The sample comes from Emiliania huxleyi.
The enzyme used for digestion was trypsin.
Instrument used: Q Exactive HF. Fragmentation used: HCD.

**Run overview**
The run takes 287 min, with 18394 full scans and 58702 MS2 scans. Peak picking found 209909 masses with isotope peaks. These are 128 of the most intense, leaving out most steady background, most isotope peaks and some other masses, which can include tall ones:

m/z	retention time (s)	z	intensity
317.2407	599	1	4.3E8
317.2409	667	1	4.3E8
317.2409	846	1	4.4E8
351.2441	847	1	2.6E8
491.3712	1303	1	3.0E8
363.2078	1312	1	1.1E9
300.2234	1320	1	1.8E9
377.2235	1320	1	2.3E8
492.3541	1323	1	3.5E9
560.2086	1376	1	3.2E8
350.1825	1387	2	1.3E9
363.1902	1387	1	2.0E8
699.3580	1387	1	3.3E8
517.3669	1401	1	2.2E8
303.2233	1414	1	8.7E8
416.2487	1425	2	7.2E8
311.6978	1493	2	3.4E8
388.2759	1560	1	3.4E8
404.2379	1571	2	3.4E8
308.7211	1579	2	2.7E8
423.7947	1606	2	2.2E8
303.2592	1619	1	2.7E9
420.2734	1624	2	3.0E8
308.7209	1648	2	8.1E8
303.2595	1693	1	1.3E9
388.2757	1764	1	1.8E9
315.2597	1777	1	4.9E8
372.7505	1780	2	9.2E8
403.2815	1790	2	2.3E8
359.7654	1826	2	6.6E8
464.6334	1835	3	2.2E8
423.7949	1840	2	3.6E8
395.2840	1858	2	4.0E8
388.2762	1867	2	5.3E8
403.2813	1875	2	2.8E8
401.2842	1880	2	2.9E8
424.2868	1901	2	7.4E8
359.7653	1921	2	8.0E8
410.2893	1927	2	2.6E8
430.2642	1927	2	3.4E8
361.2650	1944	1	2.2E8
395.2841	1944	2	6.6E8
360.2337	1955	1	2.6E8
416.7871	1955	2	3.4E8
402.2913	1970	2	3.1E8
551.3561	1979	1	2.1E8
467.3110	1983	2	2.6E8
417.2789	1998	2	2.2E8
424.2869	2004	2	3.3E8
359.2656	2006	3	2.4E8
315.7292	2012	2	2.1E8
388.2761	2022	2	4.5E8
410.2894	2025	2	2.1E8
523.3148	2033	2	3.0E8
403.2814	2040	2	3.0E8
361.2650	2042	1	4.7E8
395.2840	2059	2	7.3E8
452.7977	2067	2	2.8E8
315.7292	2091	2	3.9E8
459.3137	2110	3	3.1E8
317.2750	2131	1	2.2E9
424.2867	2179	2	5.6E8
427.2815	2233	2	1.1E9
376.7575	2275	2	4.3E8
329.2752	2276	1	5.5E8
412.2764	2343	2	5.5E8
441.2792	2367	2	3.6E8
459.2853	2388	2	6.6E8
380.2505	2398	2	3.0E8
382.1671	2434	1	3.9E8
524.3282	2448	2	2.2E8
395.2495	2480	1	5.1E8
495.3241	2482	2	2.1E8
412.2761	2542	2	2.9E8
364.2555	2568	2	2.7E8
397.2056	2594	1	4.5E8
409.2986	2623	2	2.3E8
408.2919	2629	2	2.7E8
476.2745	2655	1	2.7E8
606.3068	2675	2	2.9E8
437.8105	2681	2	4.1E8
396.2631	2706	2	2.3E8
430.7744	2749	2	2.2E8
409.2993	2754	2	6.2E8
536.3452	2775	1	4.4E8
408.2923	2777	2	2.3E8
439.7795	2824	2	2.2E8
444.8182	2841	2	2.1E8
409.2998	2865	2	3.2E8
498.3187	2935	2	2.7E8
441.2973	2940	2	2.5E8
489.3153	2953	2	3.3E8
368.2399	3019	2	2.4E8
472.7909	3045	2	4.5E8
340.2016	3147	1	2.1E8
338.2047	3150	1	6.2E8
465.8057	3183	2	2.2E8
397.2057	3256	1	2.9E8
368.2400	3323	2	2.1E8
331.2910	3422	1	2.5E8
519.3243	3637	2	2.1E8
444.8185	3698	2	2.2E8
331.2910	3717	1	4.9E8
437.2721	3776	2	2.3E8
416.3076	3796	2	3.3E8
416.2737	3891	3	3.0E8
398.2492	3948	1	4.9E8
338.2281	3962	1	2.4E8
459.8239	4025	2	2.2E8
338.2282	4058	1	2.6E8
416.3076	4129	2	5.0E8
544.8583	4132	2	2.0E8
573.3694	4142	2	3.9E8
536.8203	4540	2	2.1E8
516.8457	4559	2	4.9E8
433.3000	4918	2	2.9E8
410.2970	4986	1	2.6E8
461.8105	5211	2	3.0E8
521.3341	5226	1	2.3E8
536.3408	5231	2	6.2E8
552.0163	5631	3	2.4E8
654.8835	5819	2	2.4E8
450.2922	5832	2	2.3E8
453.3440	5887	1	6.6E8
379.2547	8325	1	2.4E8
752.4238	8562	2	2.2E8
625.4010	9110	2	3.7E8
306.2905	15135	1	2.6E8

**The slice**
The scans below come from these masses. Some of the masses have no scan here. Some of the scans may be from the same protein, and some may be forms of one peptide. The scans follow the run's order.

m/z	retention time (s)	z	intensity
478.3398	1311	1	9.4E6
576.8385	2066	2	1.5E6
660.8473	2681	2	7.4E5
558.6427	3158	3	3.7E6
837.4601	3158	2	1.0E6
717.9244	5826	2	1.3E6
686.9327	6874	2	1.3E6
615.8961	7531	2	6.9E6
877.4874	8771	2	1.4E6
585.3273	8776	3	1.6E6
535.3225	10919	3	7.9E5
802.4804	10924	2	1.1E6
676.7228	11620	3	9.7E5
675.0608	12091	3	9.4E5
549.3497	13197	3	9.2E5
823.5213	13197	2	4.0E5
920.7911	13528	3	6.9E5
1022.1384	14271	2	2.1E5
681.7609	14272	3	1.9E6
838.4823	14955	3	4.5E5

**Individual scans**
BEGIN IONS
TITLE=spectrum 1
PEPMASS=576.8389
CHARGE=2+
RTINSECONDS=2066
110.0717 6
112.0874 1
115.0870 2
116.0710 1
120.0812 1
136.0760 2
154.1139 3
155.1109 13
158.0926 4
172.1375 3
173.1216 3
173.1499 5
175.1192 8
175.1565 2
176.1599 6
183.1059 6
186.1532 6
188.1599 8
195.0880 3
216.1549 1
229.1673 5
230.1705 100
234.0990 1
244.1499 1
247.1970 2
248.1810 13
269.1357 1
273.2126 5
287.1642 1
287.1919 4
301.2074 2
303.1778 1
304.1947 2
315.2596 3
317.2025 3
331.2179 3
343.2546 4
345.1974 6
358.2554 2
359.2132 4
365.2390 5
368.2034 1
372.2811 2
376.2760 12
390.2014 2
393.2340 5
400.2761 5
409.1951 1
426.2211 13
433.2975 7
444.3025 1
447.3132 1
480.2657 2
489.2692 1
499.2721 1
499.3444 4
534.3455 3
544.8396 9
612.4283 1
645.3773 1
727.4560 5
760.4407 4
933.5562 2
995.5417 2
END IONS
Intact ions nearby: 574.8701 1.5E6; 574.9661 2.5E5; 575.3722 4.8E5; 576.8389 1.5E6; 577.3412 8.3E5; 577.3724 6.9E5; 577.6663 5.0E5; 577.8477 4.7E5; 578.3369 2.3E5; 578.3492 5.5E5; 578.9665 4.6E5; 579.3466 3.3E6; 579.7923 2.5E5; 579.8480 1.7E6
Candidates, best first:
* [+229.1629]-GLVLDHGGR: 0.75
From: T-complex protein 1 subunit zeta (EMIHUDRAFT_433378, R1G0U3), if the peptide is right
Matched peaks: 110.0717 imm H; 112.0874 imm R-NH3; 158.0926 y1-NH3; 175.1192 y1; 230.1705 cleaved tag; 287.1919 b1; 372.2811 a2; 400.2761 b2; 409.1951 y4-NH3; 426.2211 y4; 499.3444 b3; 612.4283 b4; 727.4560 b5

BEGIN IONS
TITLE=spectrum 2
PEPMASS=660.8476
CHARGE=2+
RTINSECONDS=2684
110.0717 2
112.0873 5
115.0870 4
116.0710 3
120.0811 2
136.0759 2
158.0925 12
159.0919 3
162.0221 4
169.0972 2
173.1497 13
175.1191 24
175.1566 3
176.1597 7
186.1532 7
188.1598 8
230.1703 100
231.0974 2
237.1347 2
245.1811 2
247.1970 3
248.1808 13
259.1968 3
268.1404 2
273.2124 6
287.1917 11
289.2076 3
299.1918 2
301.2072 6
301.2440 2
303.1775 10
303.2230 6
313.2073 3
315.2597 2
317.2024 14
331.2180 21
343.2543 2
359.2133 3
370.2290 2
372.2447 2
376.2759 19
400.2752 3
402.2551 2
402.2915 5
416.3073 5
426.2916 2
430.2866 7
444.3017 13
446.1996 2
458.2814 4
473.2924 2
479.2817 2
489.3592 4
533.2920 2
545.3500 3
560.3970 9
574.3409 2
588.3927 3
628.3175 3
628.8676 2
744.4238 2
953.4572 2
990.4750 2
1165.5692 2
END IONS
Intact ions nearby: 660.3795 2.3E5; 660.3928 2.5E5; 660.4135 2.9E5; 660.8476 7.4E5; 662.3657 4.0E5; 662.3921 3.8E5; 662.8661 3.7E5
Candidates, best first:
* [+229.1629]-TIWNNNSSR: 0.98
From: Myosin motor domain-containing protein (EMIHUDRAFT_450146, R1CVN4)
Matched peaks: 112.0873 imm R-NH3; 158.0925 y1-NH3; 159.0919 imm W; 175.1191 y1; 230.1703 cleaved tag; 303.2230 a1; 331.2180 b1; 416.3073 a2; 426.2916 b2-H2O; 444.3017 b2; 446.1996 y4-NH3; 744.4238 b4; 990.4750 y8

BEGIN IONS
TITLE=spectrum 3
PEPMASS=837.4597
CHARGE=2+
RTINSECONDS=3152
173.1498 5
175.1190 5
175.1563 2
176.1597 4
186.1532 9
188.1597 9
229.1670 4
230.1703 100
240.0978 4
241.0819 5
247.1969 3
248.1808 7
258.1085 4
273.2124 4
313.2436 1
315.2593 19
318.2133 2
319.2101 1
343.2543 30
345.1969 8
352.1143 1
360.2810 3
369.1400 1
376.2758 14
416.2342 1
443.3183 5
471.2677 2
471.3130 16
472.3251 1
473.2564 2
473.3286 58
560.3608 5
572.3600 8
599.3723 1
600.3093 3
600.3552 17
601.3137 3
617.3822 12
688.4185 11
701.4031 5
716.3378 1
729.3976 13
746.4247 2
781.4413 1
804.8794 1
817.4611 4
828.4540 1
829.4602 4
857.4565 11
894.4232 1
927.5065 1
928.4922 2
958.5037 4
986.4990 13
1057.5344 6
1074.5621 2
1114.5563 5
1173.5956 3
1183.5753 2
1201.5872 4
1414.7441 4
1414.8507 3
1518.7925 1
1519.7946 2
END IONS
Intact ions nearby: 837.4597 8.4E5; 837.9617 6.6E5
Candidates, best first:
* [+229.1629]-LQEEQEAGSPK[+229.1629]: 0.99
From: T-complex protein 1 subunit zeta (EMIHUDRAFT_433378, R1G0U3)
Matched peaks: 230.1703 cleaved tag; 240.0978 internal QE-H2O; 258.1085 internal QE; 315.2593 a1; 343.2543 b1; 376.2758 y1; 443.3183 a2; 471.3130 b2; 473.3286 y2; 560.3608 y3; 572.3600 a3; 599.3723 y4-H2O; 600.3552 b3; 617.3822 y4; 688.4185 y5; 701.4031 a4; 729.3976 b4; 817.4611 y6; 828.4540 precursor-H2O^2+; 829.4602 a5; 857.4565 b5; 927.5065 y7-H2O; 928.4922 y7-NH3; 958.5037 a6; 986.4990 b6; 1057.5344 b7; 1074.5621 y8; 1114.5563 b8; 1173.5956 a9; 1183.5753 b9-H2O; 1201.5872 b9

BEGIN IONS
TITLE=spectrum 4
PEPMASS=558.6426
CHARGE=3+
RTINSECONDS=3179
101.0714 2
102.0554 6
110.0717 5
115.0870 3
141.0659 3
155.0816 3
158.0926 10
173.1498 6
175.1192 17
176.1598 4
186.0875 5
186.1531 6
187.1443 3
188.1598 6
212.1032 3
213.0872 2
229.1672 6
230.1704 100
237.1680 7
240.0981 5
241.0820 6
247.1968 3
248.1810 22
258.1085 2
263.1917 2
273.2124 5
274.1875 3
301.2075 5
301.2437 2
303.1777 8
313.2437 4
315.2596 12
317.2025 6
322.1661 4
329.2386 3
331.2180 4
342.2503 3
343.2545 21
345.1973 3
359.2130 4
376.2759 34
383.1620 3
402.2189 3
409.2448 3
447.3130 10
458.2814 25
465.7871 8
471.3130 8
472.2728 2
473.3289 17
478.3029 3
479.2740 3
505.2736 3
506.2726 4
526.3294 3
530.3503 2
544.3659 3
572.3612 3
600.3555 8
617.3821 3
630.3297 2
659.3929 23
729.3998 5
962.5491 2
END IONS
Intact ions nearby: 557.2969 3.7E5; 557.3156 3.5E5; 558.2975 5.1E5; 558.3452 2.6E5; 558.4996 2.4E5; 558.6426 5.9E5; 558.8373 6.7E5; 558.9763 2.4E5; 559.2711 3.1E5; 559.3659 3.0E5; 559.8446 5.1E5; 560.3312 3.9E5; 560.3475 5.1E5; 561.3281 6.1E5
The same neutral mass as scan 3, at another charge and at about the same time. Recurring here: that scan's b1, b2, b3, b4, y1, y2 and y4.
Candidates, best first:
* [+229.1629]-LQEEQEAGSPK[+229.1629]: 0.99
From: T-complex protein 1 subunit zeta (EMIHUDRAFT_433378, R1G0U3)
Matched peaks: 101.0714 imm Q; 102.0554 imm E; 230.1704 cleaved tag; 237.1680 y2^2+; 240.0981 internal EAG-H2O; 258.1085 internal EAG; 315.2596 a1; 343.2545 b1; 376.2759 y1; 471.3130 b2; 473.3289 y2; 572.3612 a3; 600.3555 b3; 617.3821 y4; 729.3998 b4

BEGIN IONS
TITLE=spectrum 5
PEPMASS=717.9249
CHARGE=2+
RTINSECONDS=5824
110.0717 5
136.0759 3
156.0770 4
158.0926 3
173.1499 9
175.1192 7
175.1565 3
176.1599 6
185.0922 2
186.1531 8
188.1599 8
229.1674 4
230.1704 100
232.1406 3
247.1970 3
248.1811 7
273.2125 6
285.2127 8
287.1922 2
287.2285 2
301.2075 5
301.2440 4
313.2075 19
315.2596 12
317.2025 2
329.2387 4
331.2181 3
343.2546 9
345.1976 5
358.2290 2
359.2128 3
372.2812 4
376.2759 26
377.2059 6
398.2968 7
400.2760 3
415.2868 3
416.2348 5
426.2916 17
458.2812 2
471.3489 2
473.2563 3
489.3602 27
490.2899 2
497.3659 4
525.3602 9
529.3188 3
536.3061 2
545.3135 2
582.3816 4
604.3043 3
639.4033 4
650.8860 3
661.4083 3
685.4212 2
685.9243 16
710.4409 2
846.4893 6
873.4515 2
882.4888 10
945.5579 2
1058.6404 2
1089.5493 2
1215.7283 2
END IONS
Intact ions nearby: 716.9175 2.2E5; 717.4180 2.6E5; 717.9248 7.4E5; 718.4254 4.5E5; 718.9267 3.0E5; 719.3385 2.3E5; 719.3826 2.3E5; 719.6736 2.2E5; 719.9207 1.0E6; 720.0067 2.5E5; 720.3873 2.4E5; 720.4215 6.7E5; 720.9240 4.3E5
Candidates, best first:
* [+229.1629]-M[+15.9949]LVGGAGDIK[+229.1629]: 0.99
From: T-complex protein 1 subunit zeta (EMIHUDRAFT_433378, R1G0U3)
Matched peaks: 230.1704 cleaved tag; 376.2759 y1; 377.2059 b1; 426.2916 b2-CH4SO; 471.3489 y2-H2O; 489.3602 y2; 490.2899 b2; 525.3602 b3-CH4SO; 582.3816 b4-CH4SO; 639.4033 b5-CH4SO; 661.4083 y4; 685.9243 precursor-CH4SO^2+; 710.4409 b6-CH4SO; 846.4893 y7; 882.4888 b8-CH4SO; 945.5579 y8; 1058.6404 y9

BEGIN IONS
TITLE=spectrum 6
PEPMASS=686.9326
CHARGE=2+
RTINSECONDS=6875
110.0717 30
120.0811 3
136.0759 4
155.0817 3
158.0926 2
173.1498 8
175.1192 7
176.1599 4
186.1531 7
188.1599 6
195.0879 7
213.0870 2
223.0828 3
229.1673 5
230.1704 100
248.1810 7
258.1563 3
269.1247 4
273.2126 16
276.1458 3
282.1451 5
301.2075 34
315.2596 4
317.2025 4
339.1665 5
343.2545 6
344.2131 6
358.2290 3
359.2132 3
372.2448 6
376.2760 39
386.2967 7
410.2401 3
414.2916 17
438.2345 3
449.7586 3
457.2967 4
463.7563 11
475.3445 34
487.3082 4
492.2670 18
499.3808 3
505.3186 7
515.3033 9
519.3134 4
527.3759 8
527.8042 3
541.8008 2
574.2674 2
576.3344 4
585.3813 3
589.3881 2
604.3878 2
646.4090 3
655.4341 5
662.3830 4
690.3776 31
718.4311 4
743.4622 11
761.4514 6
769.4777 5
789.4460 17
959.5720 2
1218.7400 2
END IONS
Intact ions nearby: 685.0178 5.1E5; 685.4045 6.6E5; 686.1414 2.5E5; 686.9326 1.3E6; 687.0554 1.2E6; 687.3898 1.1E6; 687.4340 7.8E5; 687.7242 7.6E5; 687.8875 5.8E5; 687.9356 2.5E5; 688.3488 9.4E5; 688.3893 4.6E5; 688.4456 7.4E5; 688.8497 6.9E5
Candidates, best first:
* [+229.1629]-ALLQNVEK[+229.1629]: 0.99
From: Myosin motor domain-containing protein (EMIHUDRAFT_450146, R1CVN4)
Matched peaks: 230.1704 cleaved tag; 273.2126 a1; 301.2075 b1; 376.2760 y1; 386.2967 a2; 414.2916 b2; 487.3082 y2-H2O; 499.3808 a3; 505.3186 y2; 527.3759 b3; 604.3878 y3; 655.4341 b4; 718.4311 y4; 769.4777 b5; 959.5720 y6

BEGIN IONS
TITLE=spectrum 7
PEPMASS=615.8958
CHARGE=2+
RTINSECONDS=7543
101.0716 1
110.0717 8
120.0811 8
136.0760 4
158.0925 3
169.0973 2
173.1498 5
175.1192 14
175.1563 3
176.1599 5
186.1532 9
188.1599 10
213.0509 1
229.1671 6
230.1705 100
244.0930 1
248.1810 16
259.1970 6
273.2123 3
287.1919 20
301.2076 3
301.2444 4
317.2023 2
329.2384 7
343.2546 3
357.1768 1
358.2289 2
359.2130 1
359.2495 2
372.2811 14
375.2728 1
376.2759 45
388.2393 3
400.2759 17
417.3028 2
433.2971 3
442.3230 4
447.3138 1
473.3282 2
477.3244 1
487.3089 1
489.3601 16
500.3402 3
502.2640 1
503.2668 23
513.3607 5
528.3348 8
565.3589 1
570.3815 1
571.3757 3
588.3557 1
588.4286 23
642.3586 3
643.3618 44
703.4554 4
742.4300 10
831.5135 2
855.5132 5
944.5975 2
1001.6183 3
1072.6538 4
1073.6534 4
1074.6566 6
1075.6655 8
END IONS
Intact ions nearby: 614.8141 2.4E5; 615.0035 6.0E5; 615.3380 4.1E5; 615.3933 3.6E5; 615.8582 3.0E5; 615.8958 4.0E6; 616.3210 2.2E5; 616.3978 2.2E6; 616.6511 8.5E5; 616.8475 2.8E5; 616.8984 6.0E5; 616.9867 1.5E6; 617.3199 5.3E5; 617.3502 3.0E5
Candidates, best first:
* [+229.1629]-GLQDVLK[+229.1629]: 0.98
From: T-complex protein 1 subunit zeta (EMIHUDRAFT_433378, R1G0U3)
Matched peaks: 101.0716 imm Q; 230.1705 cleaved tag; 244.0930 internal QD; 259.1970 a1; 287.1919 b1; 357.1768 internal LQD; 359.2495 y1-NH3; 372.2811 a2; 376.2759 y1; 400.2759 b2; 489.3601 y2; 500.3402 a3; 528.3348 b3; 588.4286 y3; 643.3618 b4; 703.4554 y4; 742.4300 b5; 831.5135 y5; 855.5132 b6; 944.5975 y6

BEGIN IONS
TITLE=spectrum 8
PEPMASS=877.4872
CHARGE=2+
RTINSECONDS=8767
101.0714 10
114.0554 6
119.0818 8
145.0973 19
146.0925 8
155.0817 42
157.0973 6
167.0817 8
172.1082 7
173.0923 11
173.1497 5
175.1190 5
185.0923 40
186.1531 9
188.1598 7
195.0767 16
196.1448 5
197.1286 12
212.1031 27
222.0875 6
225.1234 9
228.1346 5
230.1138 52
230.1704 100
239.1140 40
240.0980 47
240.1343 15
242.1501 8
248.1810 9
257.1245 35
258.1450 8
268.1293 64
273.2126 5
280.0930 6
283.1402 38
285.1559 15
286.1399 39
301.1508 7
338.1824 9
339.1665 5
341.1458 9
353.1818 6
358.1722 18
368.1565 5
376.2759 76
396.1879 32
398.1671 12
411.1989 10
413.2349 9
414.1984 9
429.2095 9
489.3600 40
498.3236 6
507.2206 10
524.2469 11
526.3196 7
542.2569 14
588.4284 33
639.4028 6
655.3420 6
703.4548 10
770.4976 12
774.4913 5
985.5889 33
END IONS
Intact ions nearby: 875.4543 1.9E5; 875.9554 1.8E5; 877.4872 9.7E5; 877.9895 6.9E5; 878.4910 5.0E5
Candidates, best first:
* [+42.0106]-AATQQLNPNADVLK[+229.1629]: 0.99
From: T-complex protein 1 subunit zeta (EMIHUDRAFT_433378, R1G0U3)
Matched peaks: 101.0714 imm Q; 114.0554 b1; 157.0973 a2; 167.0817 b2-H2O; 185.0923 b2; 230.1704 cleaved tag; 258.1450 a3; 268.1293 b3-H2O; 283.1402 internal PNA; 286.1399 b3; 301.1508 internal ATQ; 358.1722 internal TQQ; 376.2759 y1; 396.1879 b4-H2O; 398.1671 internal PNAD; 414.1984 b4; 429.2095 internal ATQQ; 489.3600 y2; 524.2469 b5-H2O; 542.2569 b5; 588.4284 y3; 655.3420 b6; 703.4548 y4; 774.4913 y5; 985.5889 y7

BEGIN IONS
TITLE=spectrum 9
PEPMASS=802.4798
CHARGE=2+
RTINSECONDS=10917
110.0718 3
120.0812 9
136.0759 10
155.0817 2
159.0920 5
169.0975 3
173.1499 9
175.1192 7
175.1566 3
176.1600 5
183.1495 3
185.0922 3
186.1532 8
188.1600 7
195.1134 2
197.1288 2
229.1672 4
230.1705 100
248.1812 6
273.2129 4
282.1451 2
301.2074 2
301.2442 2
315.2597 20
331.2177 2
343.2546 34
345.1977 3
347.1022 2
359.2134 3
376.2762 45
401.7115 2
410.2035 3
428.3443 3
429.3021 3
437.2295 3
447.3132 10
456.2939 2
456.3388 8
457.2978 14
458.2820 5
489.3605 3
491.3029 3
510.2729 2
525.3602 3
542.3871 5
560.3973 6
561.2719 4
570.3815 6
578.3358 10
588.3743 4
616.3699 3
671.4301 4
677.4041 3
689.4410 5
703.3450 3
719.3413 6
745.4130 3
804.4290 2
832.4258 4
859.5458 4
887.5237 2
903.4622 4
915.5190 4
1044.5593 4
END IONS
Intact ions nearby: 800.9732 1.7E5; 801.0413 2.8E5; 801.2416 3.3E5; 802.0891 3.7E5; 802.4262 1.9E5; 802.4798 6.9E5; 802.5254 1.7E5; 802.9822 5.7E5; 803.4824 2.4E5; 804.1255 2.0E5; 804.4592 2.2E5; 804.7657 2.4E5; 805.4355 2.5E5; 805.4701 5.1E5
Candidates, best first:
* [+229.1629]-LLC[+57.0215]EGIELAK[+229.1629]: 0.99
From: T-complex protein 1 subunit zeta (EMIHUDRAFT_433378, R1G0U3)
Matched peaks: 230.1705 cleaved tag; 315.2597 a1; 343.2546 b1; 347.1022 internal C[+57.0215]EG; 376.2762 y1; 428.3443 a2; 429.3021 y2-H2O; 447.3132 y2; 456.3388 b2; 542.3871 y3-H2O; 560.3973 y3; 588.3743 a3; 616.3699 b3; 671.4301 y4-H2O; 689.4410 y4; 745.4130 b4; 859.5458 y6; 887.5237 a6; 915.5190 b6; 1044.5593 b7

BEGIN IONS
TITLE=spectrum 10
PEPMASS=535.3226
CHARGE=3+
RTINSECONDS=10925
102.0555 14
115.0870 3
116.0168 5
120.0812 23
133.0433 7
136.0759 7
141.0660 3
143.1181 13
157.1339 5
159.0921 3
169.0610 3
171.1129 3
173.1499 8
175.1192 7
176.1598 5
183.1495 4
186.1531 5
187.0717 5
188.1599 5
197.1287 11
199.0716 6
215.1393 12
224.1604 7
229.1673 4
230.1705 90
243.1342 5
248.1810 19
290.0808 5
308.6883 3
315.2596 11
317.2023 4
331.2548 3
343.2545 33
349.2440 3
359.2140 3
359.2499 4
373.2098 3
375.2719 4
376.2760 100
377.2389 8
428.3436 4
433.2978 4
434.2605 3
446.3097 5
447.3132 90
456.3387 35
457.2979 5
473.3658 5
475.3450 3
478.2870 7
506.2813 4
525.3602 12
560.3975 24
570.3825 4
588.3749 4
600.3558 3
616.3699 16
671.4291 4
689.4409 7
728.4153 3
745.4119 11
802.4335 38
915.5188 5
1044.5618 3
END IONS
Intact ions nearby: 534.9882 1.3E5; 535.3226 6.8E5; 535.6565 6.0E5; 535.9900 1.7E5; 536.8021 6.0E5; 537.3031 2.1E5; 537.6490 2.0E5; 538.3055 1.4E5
The same neutral mass as scan 9, at another charge and at about the same time. Shared peaks include that scan's b3, b4, b6, b7, y1, y2, y3 and y4.
Candidates, best first:
* [+229.1629]-LLC[+57.0215]EGIELAK[+229.1629]: 0.99
From: T-complex protein 1 subunit zeta (EMIHUDRAFT_433378, R1G0U3)
Matched peaks: 102.0555 imm E; 133.0433 imm C(cam); 143.1181 internal GI-CO; 169.0610 internal EG-H2O; 171.1129 internal GI; 187.0717 internal EG; 215.1393 internal IE-CO; 224.1604 y2^2+; 230.1705 cleaved tag; 243.1342 internal IE; 290.0808 internal C[+57.0215]E; 315.2596 a1; 343.2545 b1; 359.2499 y1-NH3; 376.2760 y1; 428.3436 a2; 447.3132 y2; 456.3387 b2; 560.3975 y3; 588.3749 a3; 616.3699 b3; 671.4291 y4-H2O; 689.4409 y4; 745.4119 b4; 802.4335 b5; 915.5188 b6; 1044.5618 b7

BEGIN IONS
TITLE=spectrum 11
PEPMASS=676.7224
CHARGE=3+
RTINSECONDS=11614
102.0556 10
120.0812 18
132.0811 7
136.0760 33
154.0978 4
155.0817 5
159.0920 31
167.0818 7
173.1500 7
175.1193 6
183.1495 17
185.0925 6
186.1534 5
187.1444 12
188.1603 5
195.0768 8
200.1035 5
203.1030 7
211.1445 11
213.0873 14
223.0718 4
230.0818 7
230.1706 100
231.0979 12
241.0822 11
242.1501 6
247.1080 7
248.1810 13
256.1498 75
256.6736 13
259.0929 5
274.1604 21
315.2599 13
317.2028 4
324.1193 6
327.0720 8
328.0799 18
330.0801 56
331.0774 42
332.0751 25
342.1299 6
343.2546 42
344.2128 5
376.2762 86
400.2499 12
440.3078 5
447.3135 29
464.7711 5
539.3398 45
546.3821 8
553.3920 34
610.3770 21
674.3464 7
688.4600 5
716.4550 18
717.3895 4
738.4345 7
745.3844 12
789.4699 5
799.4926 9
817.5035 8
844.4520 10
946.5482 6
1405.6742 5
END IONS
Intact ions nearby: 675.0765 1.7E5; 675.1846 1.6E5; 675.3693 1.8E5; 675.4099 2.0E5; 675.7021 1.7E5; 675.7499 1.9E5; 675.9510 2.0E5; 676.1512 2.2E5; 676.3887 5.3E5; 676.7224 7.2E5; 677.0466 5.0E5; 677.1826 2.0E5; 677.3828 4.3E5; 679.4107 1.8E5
Candidates, best first:
* [+229.1629]-LPLYTEETLQAYK[+229.1629] via the M+1 peak: 0.99
From: Myosin motor domain-containing protein (EMIHUDRAFT_450146, R1CVN4)
Matched peaks: 102.0556 imm E; 136.0760 imm Y; 230.1706 cleaved tag; 315.2599 a1; 343.2546 b1; 376.2762 y1; 440.3078 b2; 539.3398 y2; 553.3920 b3; 610.3770 y3; 688.4600 a4; 716.4550 b4; 738.4345 y4; 799.4926 b5-H2O; 817.5035 b5; 946.5482 b6

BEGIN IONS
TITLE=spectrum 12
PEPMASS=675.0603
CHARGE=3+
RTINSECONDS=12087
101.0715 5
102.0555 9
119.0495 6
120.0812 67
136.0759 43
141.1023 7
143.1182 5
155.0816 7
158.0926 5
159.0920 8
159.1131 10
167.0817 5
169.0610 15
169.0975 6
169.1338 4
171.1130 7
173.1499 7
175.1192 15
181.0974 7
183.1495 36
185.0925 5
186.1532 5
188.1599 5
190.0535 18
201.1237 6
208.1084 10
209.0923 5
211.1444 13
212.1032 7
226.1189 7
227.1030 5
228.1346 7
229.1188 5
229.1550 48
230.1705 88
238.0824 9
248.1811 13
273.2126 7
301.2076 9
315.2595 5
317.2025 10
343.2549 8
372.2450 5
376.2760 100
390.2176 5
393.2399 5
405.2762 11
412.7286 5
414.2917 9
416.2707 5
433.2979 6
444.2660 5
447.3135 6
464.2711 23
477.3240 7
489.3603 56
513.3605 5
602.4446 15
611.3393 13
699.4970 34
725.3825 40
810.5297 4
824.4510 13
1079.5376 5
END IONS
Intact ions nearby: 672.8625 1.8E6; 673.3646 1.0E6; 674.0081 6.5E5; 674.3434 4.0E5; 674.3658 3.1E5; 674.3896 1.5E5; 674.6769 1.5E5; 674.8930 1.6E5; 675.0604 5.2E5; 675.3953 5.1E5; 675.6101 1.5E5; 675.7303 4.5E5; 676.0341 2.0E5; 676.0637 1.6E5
Candidates, best first:
* [+229.1629]-SFFNVEGSVQPIIK[+229.1629]: 0.99
From: Myosin motor domain-containing protein (EMIHUDRAFT_450146, R1CVN4)
Matched peaks: 101.0715 imm Q; 102.0555 imm E; 120.0812 imm F; 183.1495 internal PI-CO; 201.1237 internal VE-CO; 211.1444 internal PI; 226.1189 internal QP; 228.1346 internal VQ; 229.1188 internal VE; 230.1705 cleaved tag; 317.2025 b1; 376.2760 y1; 464.2711 b2; 489.3603 y2; 602.4446 y3; 611.3393 b3; 699.4970 y4; 725.3825 b4; 810.5297 y5-NH3; 824.4510 b5; 1079.5376 b8-H2O

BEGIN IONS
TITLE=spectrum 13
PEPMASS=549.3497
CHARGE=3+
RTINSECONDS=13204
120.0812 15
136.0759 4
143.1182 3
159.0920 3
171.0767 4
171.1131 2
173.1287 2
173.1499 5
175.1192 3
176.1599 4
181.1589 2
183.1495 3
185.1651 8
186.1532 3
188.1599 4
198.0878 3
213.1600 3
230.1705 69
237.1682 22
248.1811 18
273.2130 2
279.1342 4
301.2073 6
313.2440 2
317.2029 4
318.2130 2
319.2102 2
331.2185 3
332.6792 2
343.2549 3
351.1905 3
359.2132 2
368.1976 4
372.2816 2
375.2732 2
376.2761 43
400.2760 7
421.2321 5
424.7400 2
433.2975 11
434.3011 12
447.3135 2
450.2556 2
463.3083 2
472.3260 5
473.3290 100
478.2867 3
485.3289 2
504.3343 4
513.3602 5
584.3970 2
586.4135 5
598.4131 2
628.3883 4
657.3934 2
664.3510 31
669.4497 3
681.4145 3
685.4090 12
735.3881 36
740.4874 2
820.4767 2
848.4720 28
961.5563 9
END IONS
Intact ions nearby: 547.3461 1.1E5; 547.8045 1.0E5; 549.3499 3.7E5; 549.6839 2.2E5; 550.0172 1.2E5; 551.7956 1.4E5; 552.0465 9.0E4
Candidates, best first:
* [+229.1629]-TFADALLVIPK[+229.1629]: 0.99
From: T-complex protein 1 subunit zeta (EMIHUDRAFT_433378, R1G0U3)
Matched peaks: 120.0812 imm F; 185.1651 internal LV-CO; 213.1600 internal LV; 230.1705 cleaved tag; 237.1682 y2^2+; 331.2185 b1; 376.2761 y1; 473.3290 y2; 478.2867 b2; 586.4135 y3; 664.3510 b4; 735.3881 b5; 820.4767 a6; 848.4720 b6; 961.5563 b7

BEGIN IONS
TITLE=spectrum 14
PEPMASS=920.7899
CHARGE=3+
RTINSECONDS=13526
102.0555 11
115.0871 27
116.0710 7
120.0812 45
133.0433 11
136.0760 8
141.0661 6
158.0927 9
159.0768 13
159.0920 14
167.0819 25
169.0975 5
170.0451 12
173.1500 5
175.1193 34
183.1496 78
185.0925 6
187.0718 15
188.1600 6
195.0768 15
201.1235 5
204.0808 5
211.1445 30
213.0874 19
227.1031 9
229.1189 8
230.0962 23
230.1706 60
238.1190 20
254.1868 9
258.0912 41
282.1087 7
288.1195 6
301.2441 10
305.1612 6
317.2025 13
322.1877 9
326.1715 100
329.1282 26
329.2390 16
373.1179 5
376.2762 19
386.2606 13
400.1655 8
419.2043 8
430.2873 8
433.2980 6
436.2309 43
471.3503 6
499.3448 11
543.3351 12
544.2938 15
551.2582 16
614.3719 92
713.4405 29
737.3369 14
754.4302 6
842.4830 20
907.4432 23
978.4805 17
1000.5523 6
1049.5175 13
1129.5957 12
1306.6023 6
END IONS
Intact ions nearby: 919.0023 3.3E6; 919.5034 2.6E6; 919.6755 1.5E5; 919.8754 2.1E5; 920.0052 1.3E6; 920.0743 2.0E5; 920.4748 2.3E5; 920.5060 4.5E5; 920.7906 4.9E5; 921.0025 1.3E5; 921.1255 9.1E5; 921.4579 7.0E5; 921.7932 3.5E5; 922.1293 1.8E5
Candidates, best first:
* [+229.1629]-VGLDVETGEPLDPC[+57.0215]AAGLWDNFR: 0.99
From: T-complex protein 1 subunit zeta (EMIHUDRAFT_433378, R1G0U3)
Matched peaks: 102.0555 imm E; 120.0812 imm F; 133.0433 imm C(cam); 158.0927 y1-NH3; 159.0920 imm W; 175.1193 y1; 230.1706 cleaved tag; 288.1195 internal ETG; 301.2441 a1; 305.1612 y2-NH3; 322.1877 y2; 326.1715 internal PLD; 329.1282 internal PC[+57.0215]A; 329.2390 b1; 373.1179 internal DPC[+57.0215]; 386.2606 b2; 400.1655 internal PC[+57.0215]AA; 419.2043 y3-NH3; 436.2309 y3; 471.3503 a3; 499.3448 b3; 551.2582 y4; 614.3719 b4; 713.4405 b5; 737.3369 y5; 842.4830 b6; 907.4432 y7; 978.4805 y8; 1000.5523 b8; 1049.5175 y9; 1129.5957 b9; 1306.6023 y11

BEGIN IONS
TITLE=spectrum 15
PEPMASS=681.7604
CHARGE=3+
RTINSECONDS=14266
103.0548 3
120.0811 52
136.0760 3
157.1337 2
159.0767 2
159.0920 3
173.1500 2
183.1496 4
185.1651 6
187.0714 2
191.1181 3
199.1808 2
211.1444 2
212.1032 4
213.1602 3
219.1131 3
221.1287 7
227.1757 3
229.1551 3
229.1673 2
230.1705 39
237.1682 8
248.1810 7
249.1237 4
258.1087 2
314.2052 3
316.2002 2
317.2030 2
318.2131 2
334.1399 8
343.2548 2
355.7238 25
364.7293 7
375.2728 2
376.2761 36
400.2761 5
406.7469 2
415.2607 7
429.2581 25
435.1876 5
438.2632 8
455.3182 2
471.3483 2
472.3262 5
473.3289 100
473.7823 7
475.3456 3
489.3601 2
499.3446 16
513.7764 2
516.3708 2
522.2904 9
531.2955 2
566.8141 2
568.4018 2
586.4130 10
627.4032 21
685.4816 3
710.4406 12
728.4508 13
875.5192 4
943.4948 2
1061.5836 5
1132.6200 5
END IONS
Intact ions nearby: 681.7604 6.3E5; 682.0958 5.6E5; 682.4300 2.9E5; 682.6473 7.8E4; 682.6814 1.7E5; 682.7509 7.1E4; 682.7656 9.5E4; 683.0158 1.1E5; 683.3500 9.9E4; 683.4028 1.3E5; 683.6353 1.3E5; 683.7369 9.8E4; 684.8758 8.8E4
Relative to scan 13, this peptide measures about 397.23 Da heavier. Recurring here: that scan's y1, y2, y2^2+ and y3. Shifted by that mass: scan 13's b1 to 728.4508 (b5 here), b2 to 875.5192 (b6 here), b4 to 1061.5836 (b8 here), b5 to 1132.6200 (b9 here).
Candidates, best first:
* [+229.1629]-LGVQTFADALLVIPK[+229.1629]: 0.99
From: T-complex protein 1 subunit zeta (EMIHUDRAFT_433378, R1G0U3)
Matched peaks: 120.0811 imm F; 159.0767 internal AD-CO; 183.1496 internal IP-CO; 185.1651 internal LV-CO; 187.0714 internal AD; 191.1181 internal FA-CO; 199.1808 internal LL-CO; 211.1444 internal IP; 213.1602 internal LV; 219.1131 internal FA; 221.1287 internal TF-CO; 227.1757 internal LL; 230.1705 cleaved tag; 237.1682 y2^2+; 249.1237 internal TF; 258.1087 internal ADA; 334.1399 internal FAD; 343.2548 b1; 376.2761 y1; 400.2761 b2; 435.1876 internal TFAD; 455.3182 y2-H2O; 471.3483 a3; 473.3289 y2; 499.3446 b3; 568.4018 y3-H2O; 586.4130 y3; 627.4032 b4; 685.4816 y4; 710.4406 b5-H2O; 728.4508 b5; 875.5192 b6; 1061.5836 b8; 1132.6200 b9

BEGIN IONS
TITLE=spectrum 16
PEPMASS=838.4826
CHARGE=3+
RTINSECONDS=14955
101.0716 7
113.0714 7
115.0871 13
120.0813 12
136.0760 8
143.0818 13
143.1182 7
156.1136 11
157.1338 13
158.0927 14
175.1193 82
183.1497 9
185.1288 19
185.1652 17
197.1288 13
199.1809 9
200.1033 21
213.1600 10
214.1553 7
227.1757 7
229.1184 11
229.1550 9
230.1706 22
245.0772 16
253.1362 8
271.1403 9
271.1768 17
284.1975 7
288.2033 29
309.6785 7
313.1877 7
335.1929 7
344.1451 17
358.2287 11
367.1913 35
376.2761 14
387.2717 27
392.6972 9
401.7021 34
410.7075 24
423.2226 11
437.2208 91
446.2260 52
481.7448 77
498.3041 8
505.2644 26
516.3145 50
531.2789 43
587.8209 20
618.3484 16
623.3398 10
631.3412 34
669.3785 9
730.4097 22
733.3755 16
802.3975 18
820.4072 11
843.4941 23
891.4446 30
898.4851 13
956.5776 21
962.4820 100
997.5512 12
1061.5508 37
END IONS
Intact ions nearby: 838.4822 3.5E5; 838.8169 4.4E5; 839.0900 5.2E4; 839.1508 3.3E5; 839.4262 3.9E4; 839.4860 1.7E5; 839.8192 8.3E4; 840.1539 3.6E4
Candidates, best first:
* [+229.1629]-QM[+15.9949]LDSAAVIAAQLLLVDEVIR: 0.99
From: T-complex protein 1 subunit zeta (EMIHUDRAFT_433378, R1G0U3)
Matched peaks: 101.0716 imm Q; 115.0871 internal AA-CO; 143.0818 internal AA; 157.1338 internal IA-CO; 158.0927 y1-NH3; 175.1193 y1; 185.1288 internal IA; 185.1652 internal VI-CO; 199.1809 internal LL-CO; 200.1033 internal AQ; 213.1600 internal VI; 227.1757 internal LL; 229.1184 internal LD; 230.1706 cleaved tag; 245.0772 internal DE; 271.1403 internal AAQ; 271.1768 y2-NH3; 284.1975 internal AVI; 288.2033 y2; 313.1877 internal AQL; 344.1451 internal VDE; 358.2287 b1; 387.2717 y3; 498.3041 y4-H2O; 505.2644 b2; 516.3145 y4; 618.3484 b3; 631.3412 y5; 669.3785 b4-CH4SO; 730.4097 y6; 733.3755 b4; 802.3975 b5-H2O; 820.4072 b5; 843.4941 y7; 891.4446 b6; 898.4851 b7-CH4SO; 956.5776 y8; 962.4820 b7; 997.5512 b8-CH4SO; 1061.5508 b8

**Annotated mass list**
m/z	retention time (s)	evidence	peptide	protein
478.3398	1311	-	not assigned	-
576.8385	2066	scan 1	[+229.1629]-GLVLDHGGR (uncertain)	T-complex protein 1 subunit zeta (R1G0U3), if the peptide is right
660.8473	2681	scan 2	[+229.1629]-TIWNNNSSR	Myosin motor domain-containing protein (R1CVN4)
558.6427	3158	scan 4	[+229.1629]-LQEEQEAGSPK[+229.1629]	T-complex protein 1 subunit zeta (R1G0U3)
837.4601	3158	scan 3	[+229.1629]-LQEEQEAGSPK[+229.1629]	T-complex protein 1 subunit zeta (R1G0U3)
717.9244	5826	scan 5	[+229.1629]-M[+15.9949]LVGGAGDIK[+229.1629]	T-complex protein 1 subunit zeta (R1G0U3)
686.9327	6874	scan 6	[+229.1629]-ALLQNVEK[+229.1629]	Myosin motor domain-containing protein (R1CVN4)
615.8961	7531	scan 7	[+229.1629]-GLQDVLK[+229.1629]	T-complex protein 1 subunit zeta (R1G0U3)
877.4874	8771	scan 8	[+42.0106]-AATQQLNPNADVLK[+229.1629]	T-complex protein 1 subunit zeta (R1G0U3)
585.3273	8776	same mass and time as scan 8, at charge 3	[+42.0106]-AATQQLNPNADVLK[+229.1629]	T-complex protein 1 subunit zeta (R1G0U3)
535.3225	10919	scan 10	[+229.1629]-LLC[+57.0215]EGIELAK[+229.1629]	T-complex protein 1 subunit zeta (R1G0U3)
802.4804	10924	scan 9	[+229.1629]-LLC[+57.0215]EGIELAK[+229.1629]	T-complex protein 1 subunit zeta (R1G0U3)
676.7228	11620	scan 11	[+229.1629]-LPLYTEETLQAYK[+229.1629] via the M+1 peak	Myosin motor domain-containing protein (R1CVN4)
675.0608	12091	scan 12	[+229.1629]-SFFNVEGSVQPIIK[+229.1629]	Myosin motor domain-containing protein (R1CVN4)
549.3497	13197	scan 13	[+229.1629]-TFADALLVIPK[+229.1629]	T-complex protein 1 subunit zeta (R1G0U3)
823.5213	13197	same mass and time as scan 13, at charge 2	[+229.1629]-TFADALLVIPK[+229.1629]	T-complex protein 1 subunit zeta (R1G0U3)
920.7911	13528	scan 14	[+229.1629]-VGLDVETGEPLDPC[+57.0215]AAGLWDNFR	T-complex protein 1 subunit zeta (R1G0U3)
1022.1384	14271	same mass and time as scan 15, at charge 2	[+229.1629]-LGVQTFADALLVIPK[+229.1629]	T-complex protein 1 subunit zeta (R1G0U3)
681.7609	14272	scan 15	[+229.1629]-LGVQTFADALLVIPK[+229.1629]	T-complex protein 1 subunit zeta (R1G0U3)
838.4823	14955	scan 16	[+229.1629]-QM[+15.9949]LDSAAVIAAQLLLVDEVIR	T-complex protein 1 subunit zeta (R1G0U3)

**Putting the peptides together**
- Scans 2, 6, 11 and 12: 4 peptides of Myosin motor domain-containing protein (EMIHUDRAFT_450146, R1CVN4). These scans cover residues 39-46, 70-82, 165-173 and 817-830 of its 904 residues.
- Scans 3, 4, 5, 7, 8, 9, 10, 13, 14, 15 and 16: 9 peptides of T-complex protein 1 subunit zeta (EMIHUDRAFT_433378, R1G0U3). These scans cover residues 2-15, 29-35, 46-55, 118-127, 435-449, 466-499 and 503-523 of its 531 residues. Scan 1 may belong here too.